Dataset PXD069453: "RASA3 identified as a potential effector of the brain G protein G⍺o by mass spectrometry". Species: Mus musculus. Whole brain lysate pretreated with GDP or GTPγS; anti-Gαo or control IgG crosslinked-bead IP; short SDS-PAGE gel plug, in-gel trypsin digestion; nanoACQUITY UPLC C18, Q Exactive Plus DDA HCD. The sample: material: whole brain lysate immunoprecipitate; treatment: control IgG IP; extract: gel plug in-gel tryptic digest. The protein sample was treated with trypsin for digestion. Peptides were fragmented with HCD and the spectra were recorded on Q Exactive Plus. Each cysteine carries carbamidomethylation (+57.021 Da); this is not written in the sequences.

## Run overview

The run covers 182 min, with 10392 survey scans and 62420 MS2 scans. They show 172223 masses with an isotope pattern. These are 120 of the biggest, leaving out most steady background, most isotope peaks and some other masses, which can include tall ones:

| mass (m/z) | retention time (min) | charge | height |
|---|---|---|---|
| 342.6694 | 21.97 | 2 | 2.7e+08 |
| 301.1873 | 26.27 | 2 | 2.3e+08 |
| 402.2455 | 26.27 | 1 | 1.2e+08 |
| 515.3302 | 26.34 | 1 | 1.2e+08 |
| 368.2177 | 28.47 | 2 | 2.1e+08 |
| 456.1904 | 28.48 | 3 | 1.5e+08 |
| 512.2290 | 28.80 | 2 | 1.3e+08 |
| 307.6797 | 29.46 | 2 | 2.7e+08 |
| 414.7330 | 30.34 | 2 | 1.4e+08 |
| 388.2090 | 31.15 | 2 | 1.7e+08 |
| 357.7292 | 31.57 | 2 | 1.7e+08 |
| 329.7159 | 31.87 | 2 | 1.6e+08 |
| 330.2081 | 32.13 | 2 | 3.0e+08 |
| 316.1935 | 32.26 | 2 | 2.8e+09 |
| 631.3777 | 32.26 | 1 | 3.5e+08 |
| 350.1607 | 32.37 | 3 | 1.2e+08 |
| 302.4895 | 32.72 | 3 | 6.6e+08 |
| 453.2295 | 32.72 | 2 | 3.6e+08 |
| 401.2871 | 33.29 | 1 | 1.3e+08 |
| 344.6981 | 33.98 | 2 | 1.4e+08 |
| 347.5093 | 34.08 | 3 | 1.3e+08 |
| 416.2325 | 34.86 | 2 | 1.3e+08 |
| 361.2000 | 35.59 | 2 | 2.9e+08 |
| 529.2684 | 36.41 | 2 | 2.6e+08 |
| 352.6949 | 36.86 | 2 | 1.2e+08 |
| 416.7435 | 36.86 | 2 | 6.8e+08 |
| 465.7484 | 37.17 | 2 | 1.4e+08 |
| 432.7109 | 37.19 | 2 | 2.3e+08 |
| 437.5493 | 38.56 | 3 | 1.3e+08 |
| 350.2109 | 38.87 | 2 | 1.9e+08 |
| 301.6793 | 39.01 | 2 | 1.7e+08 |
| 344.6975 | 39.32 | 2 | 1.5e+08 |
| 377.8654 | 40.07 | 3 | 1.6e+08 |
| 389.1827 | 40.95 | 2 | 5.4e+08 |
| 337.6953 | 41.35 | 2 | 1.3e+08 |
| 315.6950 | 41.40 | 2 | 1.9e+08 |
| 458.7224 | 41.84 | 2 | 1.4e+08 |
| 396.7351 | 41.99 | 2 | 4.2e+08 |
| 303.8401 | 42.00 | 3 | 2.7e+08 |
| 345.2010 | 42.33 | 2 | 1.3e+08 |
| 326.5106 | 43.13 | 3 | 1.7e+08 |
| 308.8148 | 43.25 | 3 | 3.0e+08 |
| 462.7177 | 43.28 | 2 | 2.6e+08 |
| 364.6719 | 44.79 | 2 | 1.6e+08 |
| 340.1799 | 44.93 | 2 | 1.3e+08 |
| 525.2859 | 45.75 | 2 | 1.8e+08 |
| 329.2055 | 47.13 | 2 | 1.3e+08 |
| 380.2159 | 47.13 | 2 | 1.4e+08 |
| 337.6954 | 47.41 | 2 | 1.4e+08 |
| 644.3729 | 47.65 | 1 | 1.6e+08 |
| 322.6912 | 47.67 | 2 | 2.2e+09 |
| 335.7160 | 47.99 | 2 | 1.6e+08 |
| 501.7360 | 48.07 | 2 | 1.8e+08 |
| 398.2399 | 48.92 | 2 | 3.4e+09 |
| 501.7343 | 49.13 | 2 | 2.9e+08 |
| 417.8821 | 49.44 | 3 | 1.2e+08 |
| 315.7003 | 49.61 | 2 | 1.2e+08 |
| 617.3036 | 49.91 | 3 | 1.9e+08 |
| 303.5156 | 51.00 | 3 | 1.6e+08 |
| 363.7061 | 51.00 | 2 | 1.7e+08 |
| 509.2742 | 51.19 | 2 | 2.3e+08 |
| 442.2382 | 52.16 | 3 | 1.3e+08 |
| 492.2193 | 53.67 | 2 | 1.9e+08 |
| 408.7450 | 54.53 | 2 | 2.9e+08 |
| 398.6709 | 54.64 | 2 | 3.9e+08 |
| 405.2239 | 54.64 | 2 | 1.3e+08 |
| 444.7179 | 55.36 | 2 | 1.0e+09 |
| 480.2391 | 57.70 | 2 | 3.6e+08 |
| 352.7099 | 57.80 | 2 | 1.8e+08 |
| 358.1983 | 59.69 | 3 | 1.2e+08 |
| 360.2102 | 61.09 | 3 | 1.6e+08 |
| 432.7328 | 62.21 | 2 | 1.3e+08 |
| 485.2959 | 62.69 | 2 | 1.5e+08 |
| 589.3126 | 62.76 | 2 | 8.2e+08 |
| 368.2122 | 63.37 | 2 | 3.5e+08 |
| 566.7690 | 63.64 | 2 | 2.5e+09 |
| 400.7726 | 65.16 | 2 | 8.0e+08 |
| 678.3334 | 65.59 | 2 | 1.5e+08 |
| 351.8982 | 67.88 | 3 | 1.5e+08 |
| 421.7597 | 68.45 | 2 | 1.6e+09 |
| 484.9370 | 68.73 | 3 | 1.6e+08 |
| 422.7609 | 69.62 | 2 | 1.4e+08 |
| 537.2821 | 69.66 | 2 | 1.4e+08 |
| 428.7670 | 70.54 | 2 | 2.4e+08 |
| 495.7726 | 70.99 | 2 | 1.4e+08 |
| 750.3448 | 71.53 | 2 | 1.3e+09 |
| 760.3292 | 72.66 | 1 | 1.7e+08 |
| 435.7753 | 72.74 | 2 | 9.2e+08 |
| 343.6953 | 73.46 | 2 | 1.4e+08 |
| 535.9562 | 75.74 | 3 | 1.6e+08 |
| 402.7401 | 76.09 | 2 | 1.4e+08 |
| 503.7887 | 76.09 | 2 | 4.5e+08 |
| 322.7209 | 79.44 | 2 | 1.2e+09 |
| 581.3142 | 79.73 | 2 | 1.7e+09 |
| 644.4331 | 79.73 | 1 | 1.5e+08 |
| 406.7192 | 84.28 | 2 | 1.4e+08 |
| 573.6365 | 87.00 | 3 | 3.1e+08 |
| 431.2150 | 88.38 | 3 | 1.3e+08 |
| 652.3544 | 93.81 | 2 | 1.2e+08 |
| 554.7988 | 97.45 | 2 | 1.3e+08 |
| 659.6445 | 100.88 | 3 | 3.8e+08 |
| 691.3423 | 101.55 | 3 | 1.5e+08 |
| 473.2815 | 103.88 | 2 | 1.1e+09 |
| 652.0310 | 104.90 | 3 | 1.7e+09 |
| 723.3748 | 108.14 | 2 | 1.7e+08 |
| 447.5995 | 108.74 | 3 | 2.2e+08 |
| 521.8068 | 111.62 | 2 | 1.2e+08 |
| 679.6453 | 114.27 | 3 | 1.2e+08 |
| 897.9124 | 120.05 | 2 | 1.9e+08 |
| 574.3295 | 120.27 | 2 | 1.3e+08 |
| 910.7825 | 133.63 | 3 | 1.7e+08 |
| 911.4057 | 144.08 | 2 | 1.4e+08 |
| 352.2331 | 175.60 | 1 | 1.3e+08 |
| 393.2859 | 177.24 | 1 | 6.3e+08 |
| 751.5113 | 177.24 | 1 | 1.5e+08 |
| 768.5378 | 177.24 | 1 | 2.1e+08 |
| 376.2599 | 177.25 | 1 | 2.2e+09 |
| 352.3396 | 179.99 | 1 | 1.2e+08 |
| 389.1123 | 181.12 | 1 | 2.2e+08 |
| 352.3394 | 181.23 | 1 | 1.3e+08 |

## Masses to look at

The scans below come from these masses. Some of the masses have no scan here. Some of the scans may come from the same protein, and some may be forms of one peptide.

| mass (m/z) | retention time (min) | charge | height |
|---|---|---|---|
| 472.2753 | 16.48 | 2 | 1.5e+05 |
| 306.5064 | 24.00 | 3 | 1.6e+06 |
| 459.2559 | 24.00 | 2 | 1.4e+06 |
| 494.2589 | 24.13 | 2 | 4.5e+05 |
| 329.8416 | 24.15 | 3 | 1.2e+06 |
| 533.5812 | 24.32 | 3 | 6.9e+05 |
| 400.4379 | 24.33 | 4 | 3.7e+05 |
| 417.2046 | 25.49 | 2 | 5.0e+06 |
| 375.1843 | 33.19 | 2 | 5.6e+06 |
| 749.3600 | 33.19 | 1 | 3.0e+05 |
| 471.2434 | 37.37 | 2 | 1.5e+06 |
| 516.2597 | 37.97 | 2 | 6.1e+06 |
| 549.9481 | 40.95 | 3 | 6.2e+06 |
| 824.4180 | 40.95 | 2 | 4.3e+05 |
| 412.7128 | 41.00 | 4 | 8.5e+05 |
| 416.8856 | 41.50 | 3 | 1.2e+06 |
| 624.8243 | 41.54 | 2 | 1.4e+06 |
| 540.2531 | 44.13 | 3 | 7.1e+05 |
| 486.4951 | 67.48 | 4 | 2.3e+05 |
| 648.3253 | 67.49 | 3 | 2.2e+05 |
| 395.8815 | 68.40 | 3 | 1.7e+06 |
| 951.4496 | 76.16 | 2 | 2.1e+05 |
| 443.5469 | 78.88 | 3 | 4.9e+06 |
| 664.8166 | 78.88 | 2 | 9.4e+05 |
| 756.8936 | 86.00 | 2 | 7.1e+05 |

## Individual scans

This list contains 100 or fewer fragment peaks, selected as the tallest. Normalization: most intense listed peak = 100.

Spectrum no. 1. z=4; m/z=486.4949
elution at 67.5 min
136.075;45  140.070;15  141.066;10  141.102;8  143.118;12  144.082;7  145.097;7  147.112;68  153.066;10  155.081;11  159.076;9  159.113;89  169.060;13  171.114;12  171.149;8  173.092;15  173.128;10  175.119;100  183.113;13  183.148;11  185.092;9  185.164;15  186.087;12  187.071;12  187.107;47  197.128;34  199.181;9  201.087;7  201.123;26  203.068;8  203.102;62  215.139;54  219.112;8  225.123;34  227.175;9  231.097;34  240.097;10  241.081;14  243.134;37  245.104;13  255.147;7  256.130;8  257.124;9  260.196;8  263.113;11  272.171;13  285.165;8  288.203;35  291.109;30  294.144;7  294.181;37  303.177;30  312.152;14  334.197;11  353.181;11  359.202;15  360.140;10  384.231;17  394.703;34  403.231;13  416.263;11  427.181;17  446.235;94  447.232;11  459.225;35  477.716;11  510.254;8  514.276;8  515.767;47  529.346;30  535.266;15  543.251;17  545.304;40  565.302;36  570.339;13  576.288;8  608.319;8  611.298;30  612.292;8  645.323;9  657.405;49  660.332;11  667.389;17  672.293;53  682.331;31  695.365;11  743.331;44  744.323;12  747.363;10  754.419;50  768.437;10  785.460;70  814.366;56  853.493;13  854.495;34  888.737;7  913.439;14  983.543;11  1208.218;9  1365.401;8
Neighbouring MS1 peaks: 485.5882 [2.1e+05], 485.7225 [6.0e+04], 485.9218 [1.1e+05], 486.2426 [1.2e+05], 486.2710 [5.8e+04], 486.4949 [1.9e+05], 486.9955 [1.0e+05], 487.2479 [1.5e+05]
Peptide call: RQEEEAAVLEAGEEARR
Conf.: 99%
Other candidates: none close
From: Myosin-14 (Myh14, Q6URW6)
Annotated peaks: 175.119 = y_1 | 285.165 = b_2 | 394.703 = y_7²⁺ | 459.225 = y_8²⁺ | 514.276 = y_4-NH3 | 515.767 = y_9²⁺ | 543.251 = b_4 | 565.302 = y_10²⁺ | 672.293 = b_5 | 743.331 = b_6 | 814.366 = b_7 | 913.439 = b_8

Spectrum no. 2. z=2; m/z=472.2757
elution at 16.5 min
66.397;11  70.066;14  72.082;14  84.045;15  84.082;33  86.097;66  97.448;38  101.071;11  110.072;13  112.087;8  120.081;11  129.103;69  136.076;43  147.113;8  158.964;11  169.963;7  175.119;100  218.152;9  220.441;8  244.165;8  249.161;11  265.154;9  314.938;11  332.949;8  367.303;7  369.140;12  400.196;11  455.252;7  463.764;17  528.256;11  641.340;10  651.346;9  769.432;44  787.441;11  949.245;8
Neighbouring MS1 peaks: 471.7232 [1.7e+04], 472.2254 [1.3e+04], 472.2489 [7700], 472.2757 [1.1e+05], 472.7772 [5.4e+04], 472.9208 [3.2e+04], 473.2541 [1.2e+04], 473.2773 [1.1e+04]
Peptide call: RNEQLKR
Conf.: 90%
Other candidates: none close
From: Protein phosphatase 1 regulatory subunit 12A (Ppp1r12a, Q9DBR7)
Annotated peaks: 84.045 = imm(E-H2O) | 84.082 = imm(K-NH3) | 86.097 = imm(L/I) | 101.071 = imm(Q) | 112.087 = imm(R-NH3) | 175.119 = y_1 | 400.196 = b_3 | 463.764 = precursor-NH3²⁺ | 528.256 = b_4 | 641.340 = b_5 | 769.432 = b_6 | 787.441 = y_6

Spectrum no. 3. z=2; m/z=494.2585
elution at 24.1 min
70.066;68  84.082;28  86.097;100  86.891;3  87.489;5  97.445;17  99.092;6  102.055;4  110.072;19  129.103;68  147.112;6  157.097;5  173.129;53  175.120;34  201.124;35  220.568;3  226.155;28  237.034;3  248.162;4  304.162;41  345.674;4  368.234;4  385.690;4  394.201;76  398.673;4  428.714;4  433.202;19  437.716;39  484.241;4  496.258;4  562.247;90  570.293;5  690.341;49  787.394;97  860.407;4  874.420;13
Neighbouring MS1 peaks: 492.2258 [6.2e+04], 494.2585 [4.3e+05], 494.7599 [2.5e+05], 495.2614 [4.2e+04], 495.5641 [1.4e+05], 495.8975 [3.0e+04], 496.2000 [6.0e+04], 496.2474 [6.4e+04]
Peptide call: ISPKEEER
Conf.: 99%
Other candidates: none close
From: Protein phosphatase 1 regulatory subunit 12A (Ppp1r12a, Q9DBR7)
Annotated peaks: 70.066 = imm(P) | 84.082 = imm(K-NH3) | 86.097 = imm(L/I) | 102.055 = imm(E) | 173.129 = a_2 | 175.120 = y_1 | 201.124 = b_2 | 226.155 = PK internal | 304.162 = y_2 | 345.674 = y_5²⁺ | 385.690 = y_6-NH3²⁺ | 394.201 = y_6²⁺ | 428.714 = y_7-H2O²⁺ | 433.202 = y_3 | 437.716 = y_7²⁺ | 484.241 = PKEE internal | 562.247 = y_4 | 690.341 = y_5 | 787.394 = y_6 | 874.420 = y_7

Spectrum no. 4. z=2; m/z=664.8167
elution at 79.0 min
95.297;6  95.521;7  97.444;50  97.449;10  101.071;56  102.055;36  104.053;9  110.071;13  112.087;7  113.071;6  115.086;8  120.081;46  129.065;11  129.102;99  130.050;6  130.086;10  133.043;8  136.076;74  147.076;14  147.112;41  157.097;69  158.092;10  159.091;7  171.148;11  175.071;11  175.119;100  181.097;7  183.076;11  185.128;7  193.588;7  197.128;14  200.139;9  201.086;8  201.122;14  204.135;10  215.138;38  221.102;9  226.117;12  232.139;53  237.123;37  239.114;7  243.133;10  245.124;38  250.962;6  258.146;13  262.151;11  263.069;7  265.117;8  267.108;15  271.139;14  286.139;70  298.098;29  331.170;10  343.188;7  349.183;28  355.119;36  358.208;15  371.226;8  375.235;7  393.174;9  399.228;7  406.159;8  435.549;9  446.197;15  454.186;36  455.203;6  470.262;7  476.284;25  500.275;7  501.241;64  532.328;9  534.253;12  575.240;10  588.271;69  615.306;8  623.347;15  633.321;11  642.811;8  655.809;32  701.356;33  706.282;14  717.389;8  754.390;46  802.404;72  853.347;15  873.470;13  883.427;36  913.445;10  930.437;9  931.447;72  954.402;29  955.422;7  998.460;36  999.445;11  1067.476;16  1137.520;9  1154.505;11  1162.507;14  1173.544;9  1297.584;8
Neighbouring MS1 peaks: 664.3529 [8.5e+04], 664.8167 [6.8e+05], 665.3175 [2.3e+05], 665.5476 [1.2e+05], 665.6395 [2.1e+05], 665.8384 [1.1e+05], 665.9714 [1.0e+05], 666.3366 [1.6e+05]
Peptide call: SSRDEMFTLSR
Conf.: 99%
Other candidates: none close
From: Myosin-14 (Myh14, Q6URW6)
Annotated peaks: 102.055 = imm(E) | 104.053 = imm(M) | 112.087 = imm(R-NH3) | 120.081 = imm(F) | 147.076 = a_2 | 158.092 = y_1-NH3 | 175.071 = b_2 | 175.119 = y_1 | 245.124 = y_2-NH3 | 262.151 = y_2 | 331.170 = b_3 | 358.208 = y_3-NH3 | 375.235 = y_3 | 446.197 = b_4 | 476.284 = y_4 | 534.253 = b_9²⁺ | 575.240 = b_5 | 623.347 = y_5 | 655.809 = precursor-H2O²⁺ | 706.282 = b_6 | 754.390 = y_6 | 853.347 = b_7 | 883.427 = y_7 | 954.402 = b_8 | 998.460 = y_8 | 1067.476 = b_9 | 1137.520 = y_9-NH3 | 1154.505 = b_10
Looks chimeric with: GVEIETISPGDGR [z=2] - 157.097 = b_2 | 232.139 = y_2 | 286.139 = b_3 | 501.241 = y_5 | 588.271 = y_6 | 701.356 = y_7 | 802.404 = y_8 | 931.447 = y_9

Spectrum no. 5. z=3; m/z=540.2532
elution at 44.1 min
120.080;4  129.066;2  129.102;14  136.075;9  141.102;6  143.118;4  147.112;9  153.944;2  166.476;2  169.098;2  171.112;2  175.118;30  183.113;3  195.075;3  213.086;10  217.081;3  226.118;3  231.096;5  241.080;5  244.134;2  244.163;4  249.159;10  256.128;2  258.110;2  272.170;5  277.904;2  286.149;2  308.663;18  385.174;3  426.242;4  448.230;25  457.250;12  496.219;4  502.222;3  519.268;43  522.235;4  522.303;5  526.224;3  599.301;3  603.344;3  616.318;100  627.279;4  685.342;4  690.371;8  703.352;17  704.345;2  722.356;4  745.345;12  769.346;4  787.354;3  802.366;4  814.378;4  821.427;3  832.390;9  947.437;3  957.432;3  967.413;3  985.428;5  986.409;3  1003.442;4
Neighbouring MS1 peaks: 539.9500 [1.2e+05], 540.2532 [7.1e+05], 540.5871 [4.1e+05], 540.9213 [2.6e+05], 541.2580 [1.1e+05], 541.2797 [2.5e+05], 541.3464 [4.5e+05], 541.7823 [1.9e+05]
Peptide call: EEERKDESPASWR
Conf.: 99%
Other candidates: none close
From: Protein phosphatase 1 regulatory subunit 12A (Ppp1r12a, Q9DBR7)
Annotated peaks: 141.102 = PA-CO internal | 169.098 = PA internal | 175.118 = y_1 | 217.081 = ES internal | 231.096 = a_2 | 241.080 = b_2-H2O | 256.128 = SPA internal | 286.149 = ER internal | 308.663 = y_5²⁺ | 385.174 = b_6-H2O²⁺ | 448.230 = y_3 | 502.222 = b_8²⁺ | 519.268 = y_4 | 526.224 = b_4-H2O | 599.301 = y_5-NH3 | 616.318 = y_5 | 685.342 = y_6-H2O | 703.352 = y_6 | 745.345 = y_12²⁺ | 769.346 = b_6-H2O | 787.354 = b_6 | 814.378 = y_7-H2O | 832.390 = y_7 | 947.437 = y_8 | 985.428 = b_8-H2O | 986.409 = b_8-NH3 | 1003.442 = b_8

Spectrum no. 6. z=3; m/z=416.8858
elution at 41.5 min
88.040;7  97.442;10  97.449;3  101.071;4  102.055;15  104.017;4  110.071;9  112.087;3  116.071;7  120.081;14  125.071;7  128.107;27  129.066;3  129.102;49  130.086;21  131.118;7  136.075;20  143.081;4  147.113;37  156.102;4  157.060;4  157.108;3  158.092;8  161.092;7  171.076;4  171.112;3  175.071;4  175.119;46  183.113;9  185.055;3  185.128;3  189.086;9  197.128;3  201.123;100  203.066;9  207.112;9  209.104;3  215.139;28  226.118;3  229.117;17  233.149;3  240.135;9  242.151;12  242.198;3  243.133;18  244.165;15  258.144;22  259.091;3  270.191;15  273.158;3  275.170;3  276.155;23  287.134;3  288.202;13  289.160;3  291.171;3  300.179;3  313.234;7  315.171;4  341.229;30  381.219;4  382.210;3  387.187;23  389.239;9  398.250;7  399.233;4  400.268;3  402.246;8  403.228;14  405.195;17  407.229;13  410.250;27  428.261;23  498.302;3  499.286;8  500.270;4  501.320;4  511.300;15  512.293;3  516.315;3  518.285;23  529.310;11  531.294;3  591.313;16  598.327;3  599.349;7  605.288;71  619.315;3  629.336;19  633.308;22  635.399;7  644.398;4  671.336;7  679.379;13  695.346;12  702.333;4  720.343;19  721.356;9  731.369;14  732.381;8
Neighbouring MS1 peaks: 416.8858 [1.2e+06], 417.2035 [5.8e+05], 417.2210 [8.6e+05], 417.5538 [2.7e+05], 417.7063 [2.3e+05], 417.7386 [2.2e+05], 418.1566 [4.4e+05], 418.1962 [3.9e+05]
Peptide call: RLASTSDIEEK
Conf.: 99%
Other candidates: none close
From: Protein phosphatase 1 regulatory subunit 12A (Ppp1r12a, Q9DBR7)
Annotated peaks: 88.040 = imm(D) | 102.055 = imm(E) | 112.087 = imm(R-NH3) | 129.102 = y_1-H2O | 130.086 = y_1-NH3 | 147.113 = y_1 | 242.198 = a_2 | 258.144 = y_2-H2O | 270.191 = b_2 | 276.155 = y_2 | 313.234 = a_3 | 341.229 = b_3 | 387.187 = y_3-H2O | 400.268 = a_4 | 405.195 = y_3 | 410.250 = b_4-H2O | 428.261 = b_4 | 500.270 = y_4-H2O | 511.300 = b_5-H2O | 518.285 = y_4 | 529.310 = b_5 | 598.327 = b_6-H2O | 633.308 = y_5 | 702.333 = y_6-H2O | 720.343 = y_6 | 731.369 = b_7

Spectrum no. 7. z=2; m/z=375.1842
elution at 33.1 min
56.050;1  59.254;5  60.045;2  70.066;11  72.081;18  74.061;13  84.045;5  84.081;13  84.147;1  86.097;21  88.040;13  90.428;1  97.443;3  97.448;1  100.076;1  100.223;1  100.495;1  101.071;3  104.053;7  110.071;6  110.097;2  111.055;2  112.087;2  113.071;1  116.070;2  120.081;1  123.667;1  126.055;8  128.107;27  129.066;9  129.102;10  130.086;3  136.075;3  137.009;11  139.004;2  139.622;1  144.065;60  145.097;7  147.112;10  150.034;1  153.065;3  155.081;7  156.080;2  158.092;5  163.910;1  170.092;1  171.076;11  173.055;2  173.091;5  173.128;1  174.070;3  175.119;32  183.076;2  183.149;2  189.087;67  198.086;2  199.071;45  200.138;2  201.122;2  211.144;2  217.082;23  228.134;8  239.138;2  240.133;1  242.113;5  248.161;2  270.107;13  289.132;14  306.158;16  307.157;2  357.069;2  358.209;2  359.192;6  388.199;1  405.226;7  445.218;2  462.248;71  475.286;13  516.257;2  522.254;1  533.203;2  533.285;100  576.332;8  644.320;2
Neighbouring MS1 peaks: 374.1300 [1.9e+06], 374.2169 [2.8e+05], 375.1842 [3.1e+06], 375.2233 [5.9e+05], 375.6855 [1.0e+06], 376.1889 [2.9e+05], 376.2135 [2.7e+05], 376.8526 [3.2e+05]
Peptide call: DTAGVMR
Conf.: 95%
Other candidates: none close
From: Protein phosphatase 1 regulatory subunit 12A (Ppp1r12a, Q9DBR7)
Annotated peaks: 72.081 = imm(V) | 74.061 = imm(T) | 88.040 = a_1 | 101.071 = AG-CO internal | 104.053 = imm(M) | 112.087 = imm(R-NH3) | 129.066 = AG internal | 145.097 = TA-CO internal | 155.081 = TA-H2O internal | 158.092 = y_1-NH3 | 173.091 = TA internal | 175.119 = y_1 | 189.087 = a_2 | 199.071 = b_2-H2O | 217.082 = b_2 | 228.134 = AGV internal | 270.107 = b_3-H2O | 289.132 = y_2-NH3 | 306.158 = y_2 | 388.199 = y_3-NH3 | 405.226 = y_3 | 445.218 = y_4-NH3 | 462.248 = y_4 | 516.257 = y_5-NH3 | 533.285 = y_5

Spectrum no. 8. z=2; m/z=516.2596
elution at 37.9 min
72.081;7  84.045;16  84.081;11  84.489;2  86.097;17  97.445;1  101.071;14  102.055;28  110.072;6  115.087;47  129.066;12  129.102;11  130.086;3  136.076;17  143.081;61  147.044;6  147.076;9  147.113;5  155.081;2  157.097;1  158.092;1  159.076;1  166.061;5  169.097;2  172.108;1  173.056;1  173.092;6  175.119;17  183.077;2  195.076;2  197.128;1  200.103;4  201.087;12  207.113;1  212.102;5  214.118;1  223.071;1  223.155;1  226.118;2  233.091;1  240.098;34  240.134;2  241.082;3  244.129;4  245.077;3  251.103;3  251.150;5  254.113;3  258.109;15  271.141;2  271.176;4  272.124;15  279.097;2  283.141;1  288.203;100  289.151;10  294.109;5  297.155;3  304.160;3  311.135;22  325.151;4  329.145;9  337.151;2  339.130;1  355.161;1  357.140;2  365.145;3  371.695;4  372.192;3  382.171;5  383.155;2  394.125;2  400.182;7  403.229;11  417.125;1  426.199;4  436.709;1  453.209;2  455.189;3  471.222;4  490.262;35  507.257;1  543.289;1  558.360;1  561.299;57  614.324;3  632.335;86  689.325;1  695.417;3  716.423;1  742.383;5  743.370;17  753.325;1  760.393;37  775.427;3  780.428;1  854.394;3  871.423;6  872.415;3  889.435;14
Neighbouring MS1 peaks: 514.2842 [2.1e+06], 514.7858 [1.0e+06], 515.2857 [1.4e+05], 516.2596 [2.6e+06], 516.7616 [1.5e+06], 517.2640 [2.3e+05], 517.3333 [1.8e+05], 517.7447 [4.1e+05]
Peptide call: AAEQAASDLR
Conf.: 99%
Other candidates: none close
From: Myosin-14 (Myh14, Q6URW6)
Annotated peaks: 84.045 = imm(E-H2O) | 86.097 = imm(L/I) | 101.071 = imm(Q) | 102.055 = imm(E) | 115.087 = a_2 | 143.081 = b_2 | 158.092 = y_1-NH3 | 159.076 = AS internal | 172.108 = QA-CO internal | 173.092 = AE-CO internal | 175.119 = y_1 | 183.077 = AE-H2O internal | 200.103 = QA internal | 201.087 = AE internal | 240.098 = EQ-H2O internal | 244.129 = a_3 | 254.113 = b_3-H2O | 258.109 = EQ internal | 271.141 = QAA internal | 271.176 = y_2-NH3 | 272.124 = b_3 | 288.203 = y_2 | 311.135 = AEQ-H2O internal | 329.145 = AEQ internal | 371.695 = y_7-H2O²⁺ | 382.171 = b_4-H2O | 383.155 = b_4-NH3 | 400.182 = b_4 | 403.229 = y_3 | 436.709 = y_8-NH3²⁺ | 453.209 = b_5-H2O | 471.222 = b_5 | 490.262 = y_4 | 507.257 = precursor-H2O²⁺ | 543.289 = y_5-H2O | 561.299 = y_5 | 614.324 = y_6-H2O | 632.335 = y_6 | 742.383 = y_7-H2O | 743.370 = y_7-NH3 | 760.393 = y_7 | 871.423 = y_8-H2O | 872.415 = y_8-NH3 | 889.435 = y_8

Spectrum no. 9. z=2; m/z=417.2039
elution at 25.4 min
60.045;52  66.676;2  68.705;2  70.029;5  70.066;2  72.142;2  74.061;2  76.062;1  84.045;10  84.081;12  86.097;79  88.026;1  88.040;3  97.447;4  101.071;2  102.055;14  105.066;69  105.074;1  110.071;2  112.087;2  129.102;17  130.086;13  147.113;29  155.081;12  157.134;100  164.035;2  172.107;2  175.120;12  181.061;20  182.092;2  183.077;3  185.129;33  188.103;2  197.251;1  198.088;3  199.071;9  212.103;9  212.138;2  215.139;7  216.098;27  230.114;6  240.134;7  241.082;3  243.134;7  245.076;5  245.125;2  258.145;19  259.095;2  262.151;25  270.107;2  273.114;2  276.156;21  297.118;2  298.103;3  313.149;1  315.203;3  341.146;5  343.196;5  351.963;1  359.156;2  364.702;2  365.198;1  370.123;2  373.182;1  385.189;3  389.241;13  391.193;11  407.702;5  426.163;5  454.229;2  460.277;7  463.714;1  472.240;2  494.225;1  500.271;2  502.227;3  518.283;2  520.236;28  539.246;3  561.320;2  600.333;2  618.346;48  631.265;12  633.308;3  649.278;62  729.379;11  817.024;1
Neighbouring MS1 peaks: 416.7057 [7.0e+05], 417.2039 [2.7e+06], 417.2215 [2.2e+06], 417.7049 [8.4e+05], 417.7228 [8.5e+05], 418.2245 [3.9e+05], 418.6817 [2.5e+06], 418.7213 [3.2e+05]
Peptide call: ALEEESR
Conf.: 98%
Other candidates: none close
From: Myosin-14 (Myh14, Q6URW6) (or a close relative)
Annotated peaks: 60.045 = imm(S) | 84.045 = imm(E-H2O) | 86.097 = imm(L/I) | 102.055 = imm(E) | 112.087 = imm(R-NH3) | 157.134 = a_2 | 175.120 = y_1 | 185.129 = b_2 | 245.125 = y_2-NH3 | 262.151 = y_2 | 373.182 = y_3-H2O | 391.193 = y_3 | 502.227 = y_4-H2O | 520.236 = y_4 | 631.265 = y_5-H2O | 649.278 = y_5

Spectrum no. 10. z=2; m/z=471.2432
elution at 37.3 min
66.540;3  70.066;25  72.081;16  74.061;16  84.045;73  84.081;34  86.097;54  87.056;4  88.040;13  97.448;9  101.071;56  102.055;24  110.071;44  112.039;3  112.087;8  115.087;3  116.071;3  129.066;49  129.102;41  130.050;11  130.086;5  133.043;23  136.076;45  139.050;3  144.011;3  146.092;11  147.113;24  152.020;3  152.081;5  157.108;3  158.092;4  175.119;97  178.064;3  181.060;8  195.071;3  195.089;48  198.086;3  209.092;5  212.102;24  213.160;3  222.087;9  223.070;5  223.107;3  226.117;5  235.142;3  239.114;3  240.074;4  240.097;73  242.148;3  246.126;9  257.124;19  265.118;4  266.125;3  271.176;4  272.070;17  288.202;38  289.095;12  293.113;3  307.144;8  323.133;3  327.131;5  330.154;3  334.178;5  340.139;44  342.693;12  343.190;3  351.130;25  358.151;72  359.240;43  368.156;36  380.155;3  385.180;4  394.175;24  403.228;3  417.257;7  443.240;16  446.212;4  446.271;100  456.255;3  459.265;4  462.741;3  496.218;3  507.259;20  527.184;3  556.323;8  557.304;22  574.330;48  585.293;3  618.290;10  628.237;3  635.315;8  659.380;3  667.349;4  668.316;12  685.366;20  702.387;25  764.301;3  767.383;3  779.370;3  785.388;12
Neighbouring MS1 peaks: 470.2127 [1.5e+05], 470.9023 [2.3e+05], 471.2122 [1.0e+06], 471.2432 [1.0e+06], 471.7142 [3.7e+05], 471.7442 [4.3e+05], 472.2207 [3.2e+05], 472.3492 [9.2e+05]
Peptide call: [Gln->pyro-Glu]-QQQQSALR
Conf.: 99%
Other candidates: none close
From: Myosin-14 (Myh14, Q6URW6)
Annotated peaks: 84.045 = a_1 | 86.097 = imm(L/I) | 101.071 = imm(Q) | 112.039 = b_1 | 112.087 = imm(R-NH3) | 157.108 = y_1-H2O | 158.092 = y_1-NH3 | 175.119 = y_1 | 212.102 = a_2 | 222.087 = b_2-H2O | 223.070 = b_2-NH3 | 240.097 = b_2 | 257.124 = QQ internal | 271.176 = y_2-NH3 | 288.202 = y_2 | 342.693 = y_6-H2O²⁺ | 351.130 = b_3-NH3 | 359.240 = y_3 | 368.156 = b_3 | 385.180 = QQQ internal | 446.271 = y_4 | 496.218 = b_4 | 556.323 = y_5-H2O | 557.304 = y_5-NH3 | 574.330 = y_5 | 685.366 = y_6-NH3 | 702.387 = y_6

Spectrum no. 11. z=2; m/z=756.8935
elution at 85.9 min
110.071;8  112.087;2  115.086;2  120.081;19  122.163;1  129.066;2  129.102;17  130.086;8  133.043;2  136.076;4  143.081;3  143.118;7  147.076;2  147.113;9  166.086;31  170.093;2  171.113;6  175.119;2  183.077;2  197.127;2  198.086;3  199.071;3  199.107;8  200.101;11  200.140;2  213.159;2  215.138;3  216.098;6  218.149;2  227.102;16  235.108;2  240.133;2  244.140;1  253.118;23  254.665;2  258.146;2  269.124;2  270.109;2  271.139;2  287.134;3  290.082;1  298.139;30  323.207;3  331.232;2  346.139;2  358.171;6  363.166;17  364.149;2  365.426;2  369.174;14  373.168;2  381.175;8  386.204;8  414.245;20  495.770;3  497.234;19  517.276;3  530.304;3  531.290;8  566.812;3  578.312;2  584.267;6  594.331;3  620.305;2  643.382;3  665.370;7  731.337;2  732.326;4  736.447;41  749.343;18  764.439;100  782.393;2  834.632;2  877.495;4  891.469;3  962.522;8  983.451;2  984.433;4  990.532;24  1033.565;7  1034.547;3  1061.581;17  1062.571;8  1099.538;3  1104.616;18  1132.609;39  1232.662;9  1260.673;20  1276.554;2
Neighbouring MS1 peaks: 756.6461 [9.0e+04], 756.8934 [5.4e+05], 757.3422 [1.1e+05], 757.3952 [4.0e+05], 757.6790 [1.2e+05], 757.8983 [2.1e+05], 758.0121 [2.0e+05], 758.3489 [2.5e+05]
Peptide call: VASRPGPVPEAAQSF
Conf.: 99%
Other candidates: none close
From: Myosin-14 (Myh14, Q6URW6)
Annotated peaks: 112.087 = imm(R-NH3) | 115.086 = AA-CO internal | 120.081 = imm(F) | 143.081 = AA internal | 143.118 = a_2 | 166.086 = y_1 | 171.113 = b_2 | 197.127 = PV internal | 198.086 = QS-H2O internal | 199.107 = PE-CO internal | 200.101 = AQ internal | 216.098 = QS internal | 227.102 = PE internal | 235.108 = y_2-H2O | 240.133 = b_3-H2O | 244.140 = SR internal | 253.118 = y_2 | 258.146 = b_3 | 269.124 = AQS-H2O internal | 271.139 = AAQ internal | 287.134 = AQS internal | 298.139 = PEA internal | 358.171 = AAQS internal | 363.166 = y_3-H2O | 364.149 = y_3-NH3 | 369.174 = PEAA internal | 381.175 = y_3 | 414.245 = b_4 | 495.770 = b_10²⁺ | 497.234 = PEAAQ internal | 531.290 = b_11²⁺ | 566.812 = b_12²⁺ | 584.267 = PEAAQS internal | 665.370 = b_7 | 731.337 = y_7-H2O | 732.326 = y_7-NH3 | 736.447 = a_8 | 749.343 = y_7 | 764.439 = b_8 | 990.532 = b_10 | 1061.581 = b_11 | 1099.538 = y_11 | 1104.616 = a_12 | 1132.609 = b_12 | 1260.673 = b_13

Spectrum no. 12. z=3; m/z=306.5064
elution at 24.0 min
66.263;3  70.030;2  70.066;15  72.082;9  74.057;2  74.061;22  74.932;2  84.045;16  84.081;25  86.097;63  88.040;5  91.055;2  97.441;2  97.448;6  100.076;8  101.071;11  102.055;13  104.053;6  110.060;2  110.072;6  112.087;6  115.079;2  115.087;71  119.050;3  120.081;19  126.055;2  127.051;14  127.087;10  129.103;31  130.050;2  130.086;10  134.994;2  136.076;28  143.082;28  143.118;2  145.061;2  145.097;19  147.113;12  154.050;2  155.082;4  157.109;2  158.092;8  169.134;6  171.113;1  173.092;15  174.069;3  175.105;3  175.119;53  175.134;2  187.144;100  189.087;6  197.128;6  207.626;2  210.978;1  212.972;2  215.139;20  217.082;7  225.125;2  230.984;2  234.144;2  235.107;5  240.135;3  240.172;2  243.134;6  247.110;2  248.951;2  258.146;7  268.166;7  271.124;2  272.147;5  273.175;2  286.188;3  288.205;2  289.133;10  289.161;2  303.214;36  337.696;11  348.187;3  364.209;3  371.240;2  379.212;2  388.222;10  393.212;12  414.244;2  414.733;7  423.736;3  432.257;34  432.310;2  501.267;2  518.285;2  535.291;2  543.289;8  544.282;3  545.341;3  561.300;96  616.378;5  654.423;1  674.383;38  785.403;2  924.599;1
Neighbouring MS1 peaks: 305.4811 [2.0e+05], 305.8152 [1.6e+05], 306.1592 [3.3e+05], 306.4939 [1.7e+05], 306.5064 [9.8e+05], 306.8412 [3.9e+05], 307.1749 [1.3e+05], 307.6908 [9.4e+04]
Peptide call: AATLEEKR
Conf.: 99%
Other candidates: none close
From: Myosin-14 (Myh14, Q6URW6)
Annotated peaks: 74.061 = imm(T) | 84.045 = imm(E-H2O) | 84.081 = imm(K-NH3) | 86.097 = imm(L/I) | 102.055 = imm(E) | 112.087 = imm(R-NH3) | 115.087 = a_2 | 143.082 = b_2 | 145.097 = AT-CO internal | 155.082 = AT-H2O internal | 157.109 = y_1-H2O | 158.092 = y_1-NH3 | 173.092 = AT internal | 175.119 = y_1 | 187.144 = TL-CO internal | 197.128 = TL-H2O internal | 207.626 = y_3-H2O²⁺ | 215.139 = TL internal | 225.125 = LE-H2O internal | 240.135 = EK-H2O internal | 243.134 = LE internal | 258.146 = EK internal | 272.147 = y_4-H2O²⁺ | 286.188 = y_2-NH3 | 303.214 = y_2 | 337.696 = y_5²⁺ | 379.212 = y_6-H2O²⁺ | 388.222 = y_6²⁺ | 414.244 = y_3-H2O | 414.733 = y_7-H2O²⁺ | 423.736 = y_7²⁺ | 432.257 = y_3 | 543.289 = y_4-H2O | 561.300 = y_4 | 674.383 = y_5

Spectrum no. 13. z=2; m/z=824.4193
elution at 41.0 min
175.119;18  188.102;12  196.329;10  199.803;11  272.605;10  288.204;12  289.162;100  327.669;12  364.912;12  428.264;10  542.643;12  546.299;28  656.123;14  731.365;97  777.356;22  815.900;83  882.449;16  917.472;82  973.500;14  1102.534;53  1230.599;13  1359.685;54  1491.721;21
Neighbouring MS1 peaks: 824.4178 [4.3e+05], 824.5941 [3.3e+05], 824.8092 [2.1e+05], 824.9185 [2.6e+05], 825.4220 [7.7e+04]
Relative to scan 6, the neutral mass is about 399.19 Da heavier. Recurring here: scan 6's b_4 and b_7. Moved by the same mass: scan 6's y_1 to 546.299 (y_4 here), y_4 to 917.472 (y_7 here).
Peptide call: RLASTSDIEEKENR
Conf.: 99%
Other candidates: none close
From: Protein phosphatase 1 regulatory subunit 12A (Ppp1r12a, Q9DBR7)
Annotated peaks: 175.119 = y_1 | 289.162 = y_2 | 428.264 = b_4 | 546.299 = y_4 | 731.365 = b_7 | 815.900 = precursor-NH3²⁺ | 917.472 = y_7 | 973.500 = b_9 | 1102.534 = b_10 | 1359.685 = b_12 | 1491.721 = y_13

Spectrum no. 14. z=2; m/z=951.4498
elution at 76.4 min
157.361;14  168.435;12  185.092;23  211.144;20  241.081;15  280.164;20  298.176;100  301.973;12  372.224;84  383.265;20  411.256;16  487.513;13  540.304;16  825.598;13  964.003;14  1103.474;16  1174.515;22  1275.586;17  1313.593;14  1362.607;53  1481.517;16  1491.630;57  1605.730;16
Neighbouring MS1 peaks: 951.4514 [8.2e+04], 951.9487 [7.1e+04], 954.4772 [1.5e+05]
Peptide call: SPLIESTANMEN[Deamidated]NQPQK
Conf.: 25%
Other candidates: SPLIESTANMENN[Deamidated]QPQK, 25%; SPLIESTAN[Deamidated]MENNQPQK, 25%; SPLIESTANMENNQ[Deamidated]PQK, 15%
The fragments leave the site open.
From: Protein phosphatase 1 regulatory subunit 12A (Ppp1r12a, Q9DBR7)
Annotated peaks for the leading candidate: 185.092 = b_2 | 211.144 = PL internal | 280.164 = b_3-H2O | 298.176 = b_3 | 372.224 = y_3 | 383.265 = a_4 | 411.256 = b_4 | 540.304 = b_5 | 1103.474 = y_9 | 1174.515 = y_10 | 1275.586 = y_11 | 1362.607 = y_12 | 1491.630 = y_13

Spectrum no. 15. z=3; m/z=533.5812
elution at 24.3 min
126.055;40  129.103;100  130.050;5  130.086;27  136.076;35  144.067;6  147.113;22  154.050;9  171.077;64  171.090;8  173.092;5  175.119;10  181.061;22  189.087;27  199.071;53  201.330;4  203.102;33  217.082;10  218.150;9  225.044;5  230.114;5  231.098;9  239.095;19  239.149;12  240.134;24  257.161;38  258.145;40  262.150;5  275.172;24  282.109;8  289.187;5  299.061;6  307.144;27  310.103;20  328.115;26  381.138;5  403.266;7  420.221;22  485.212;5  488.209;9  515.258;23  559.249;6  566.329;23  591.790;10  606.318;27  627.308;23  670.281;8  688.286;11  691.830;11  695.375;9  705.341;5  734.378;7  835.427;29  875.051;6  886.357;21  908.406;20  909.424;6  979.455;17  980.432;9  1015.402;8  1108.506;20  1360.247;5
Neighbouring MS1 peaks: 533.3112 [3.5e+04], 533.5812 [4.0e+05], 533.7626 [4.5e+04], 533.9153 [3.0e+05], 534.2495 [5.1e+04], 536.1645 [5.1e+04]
Peptide call: ESEASREDEYKQK
Conf.: 99%
Other candidates: none close
From: Protein phosphatase 1 regulatory subunit 12A (Ppp1r12a, Q9DBR7)
Annotated peaks: 129.103 = y_1-H2O | 130.086 = y_1-NH3 | 136.076 = imm(Y) | 147.113 = y_1 | 189.087 = a_2 | 199.071 = b_2-H2O | 217.082 = b_2 | 257.161 = y_2-H2O | 258.145 = y_2-NH3 | 275.172 = y_2 | 328.115 = b_3-H2O | 403.266 = y_3 | 420.221 = YKQ internal | 488.209 = SRED internal | 566.329 = y_4 | 591.790 = y_9²⁺ | 627.308 = y_10²⁺ | 691.830 = y_11²⁺ | 695.375 = y_5 | 886.357 = b_8-H2O | 1015.402 = b_9-H2O

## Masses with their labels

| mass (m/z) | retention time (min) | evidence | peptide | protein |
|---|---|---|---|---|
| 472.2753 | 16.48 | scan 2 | RNEQLKR | Ppp1r12a |
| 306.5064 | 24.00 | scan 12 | AATLEEKR | Myh14 |
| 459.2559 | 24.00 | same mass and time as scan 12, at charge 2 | AATLEEKR | Myh14 |
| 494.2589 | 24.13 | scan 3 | ISPKEEER | Ppp1r12a |
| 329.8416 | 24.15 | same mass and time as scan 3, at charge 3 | ISPKEEER | Ppp1r12a |
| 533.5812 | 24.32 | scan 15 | ESEASREDEYKQK | Ppp1r12a |
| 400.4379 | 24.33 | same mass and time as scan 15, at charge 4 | ESEASREDEYKQK | Ppp1r12a |
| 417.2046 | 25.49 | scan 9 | ALEEESR | Myh14 (or a close relative) |
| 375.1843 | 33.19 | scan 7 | DTAGVMR | Ppp1r12a |
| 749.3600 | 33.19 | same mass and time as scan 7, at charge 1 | DTAGVMR | Ppp1r12a |
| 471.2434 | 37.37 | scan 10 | [Gln->pyro-Glu]-QQQQSALR | Myh14 |
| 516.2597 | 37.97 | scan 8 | AAEQAASDLR | Myh14 |
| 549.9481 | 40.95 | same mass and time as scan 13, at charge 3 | RLASTSDIEEKENR | Ppp1r12a |
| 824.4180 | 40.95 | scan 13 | RLASTSDIEEKENR | Ppp1r12a |
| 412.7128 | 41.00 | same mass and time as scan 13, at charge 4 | RLASTSDIEEKENR | Ppp1r12a |
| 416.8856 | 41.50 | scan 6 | RLASTSDIEEK | Ppp1r12a |
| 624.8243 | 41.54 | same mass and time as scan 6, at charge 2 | RLASTSDIEEK | Ppp1r12a |
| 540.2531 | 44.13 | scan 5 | EEERKDESPASWR | Ppp1r12a |
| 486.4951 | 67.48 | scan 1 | RQEEEAAVLEAGEEARR | Myh14 |
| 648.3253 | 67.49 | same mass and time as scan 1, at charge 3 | RQEEEAAVLEAGEEARR | Myh14 |
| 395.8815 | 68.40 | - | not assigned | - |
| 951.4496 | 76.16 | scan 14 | SPLIESTANMEN[Deamidated]NQPQK (site uncertain) | Ppp1r12a |
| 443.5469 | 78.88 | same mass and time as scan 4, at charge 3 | SSRDEMFTLSR | Myh14 |
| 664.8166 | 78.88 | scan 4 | SSRDEMFTLSR | Myh14 |
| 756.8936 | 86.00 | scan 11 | VASRPGPVPEAAQSF | Myh14 |

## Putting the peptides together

- Scans 1, 4, 8, 9, 10, 11 and 12: 7 peptides of Myosin-14 (Myh14, Q6URW6). These scans cover residues 13-27, 831-838, 1203-1209, 1400-1416, 1557-1566, 1687-1697 and 1746-1753 of its 2000 residues. 1 of the peptides could also come from a close relative.
- Scans 2, 3, 5, 6, 7, 13, 14 and 15: 8 peptides of Protein phosphatase 1 regulatory subunit 12A (Ppp1r12a, Q9DBR7). These scans cover residues 10-16, 299-315, 421-437, 463-469, 504-517 and 743-755 of its 1029 residues.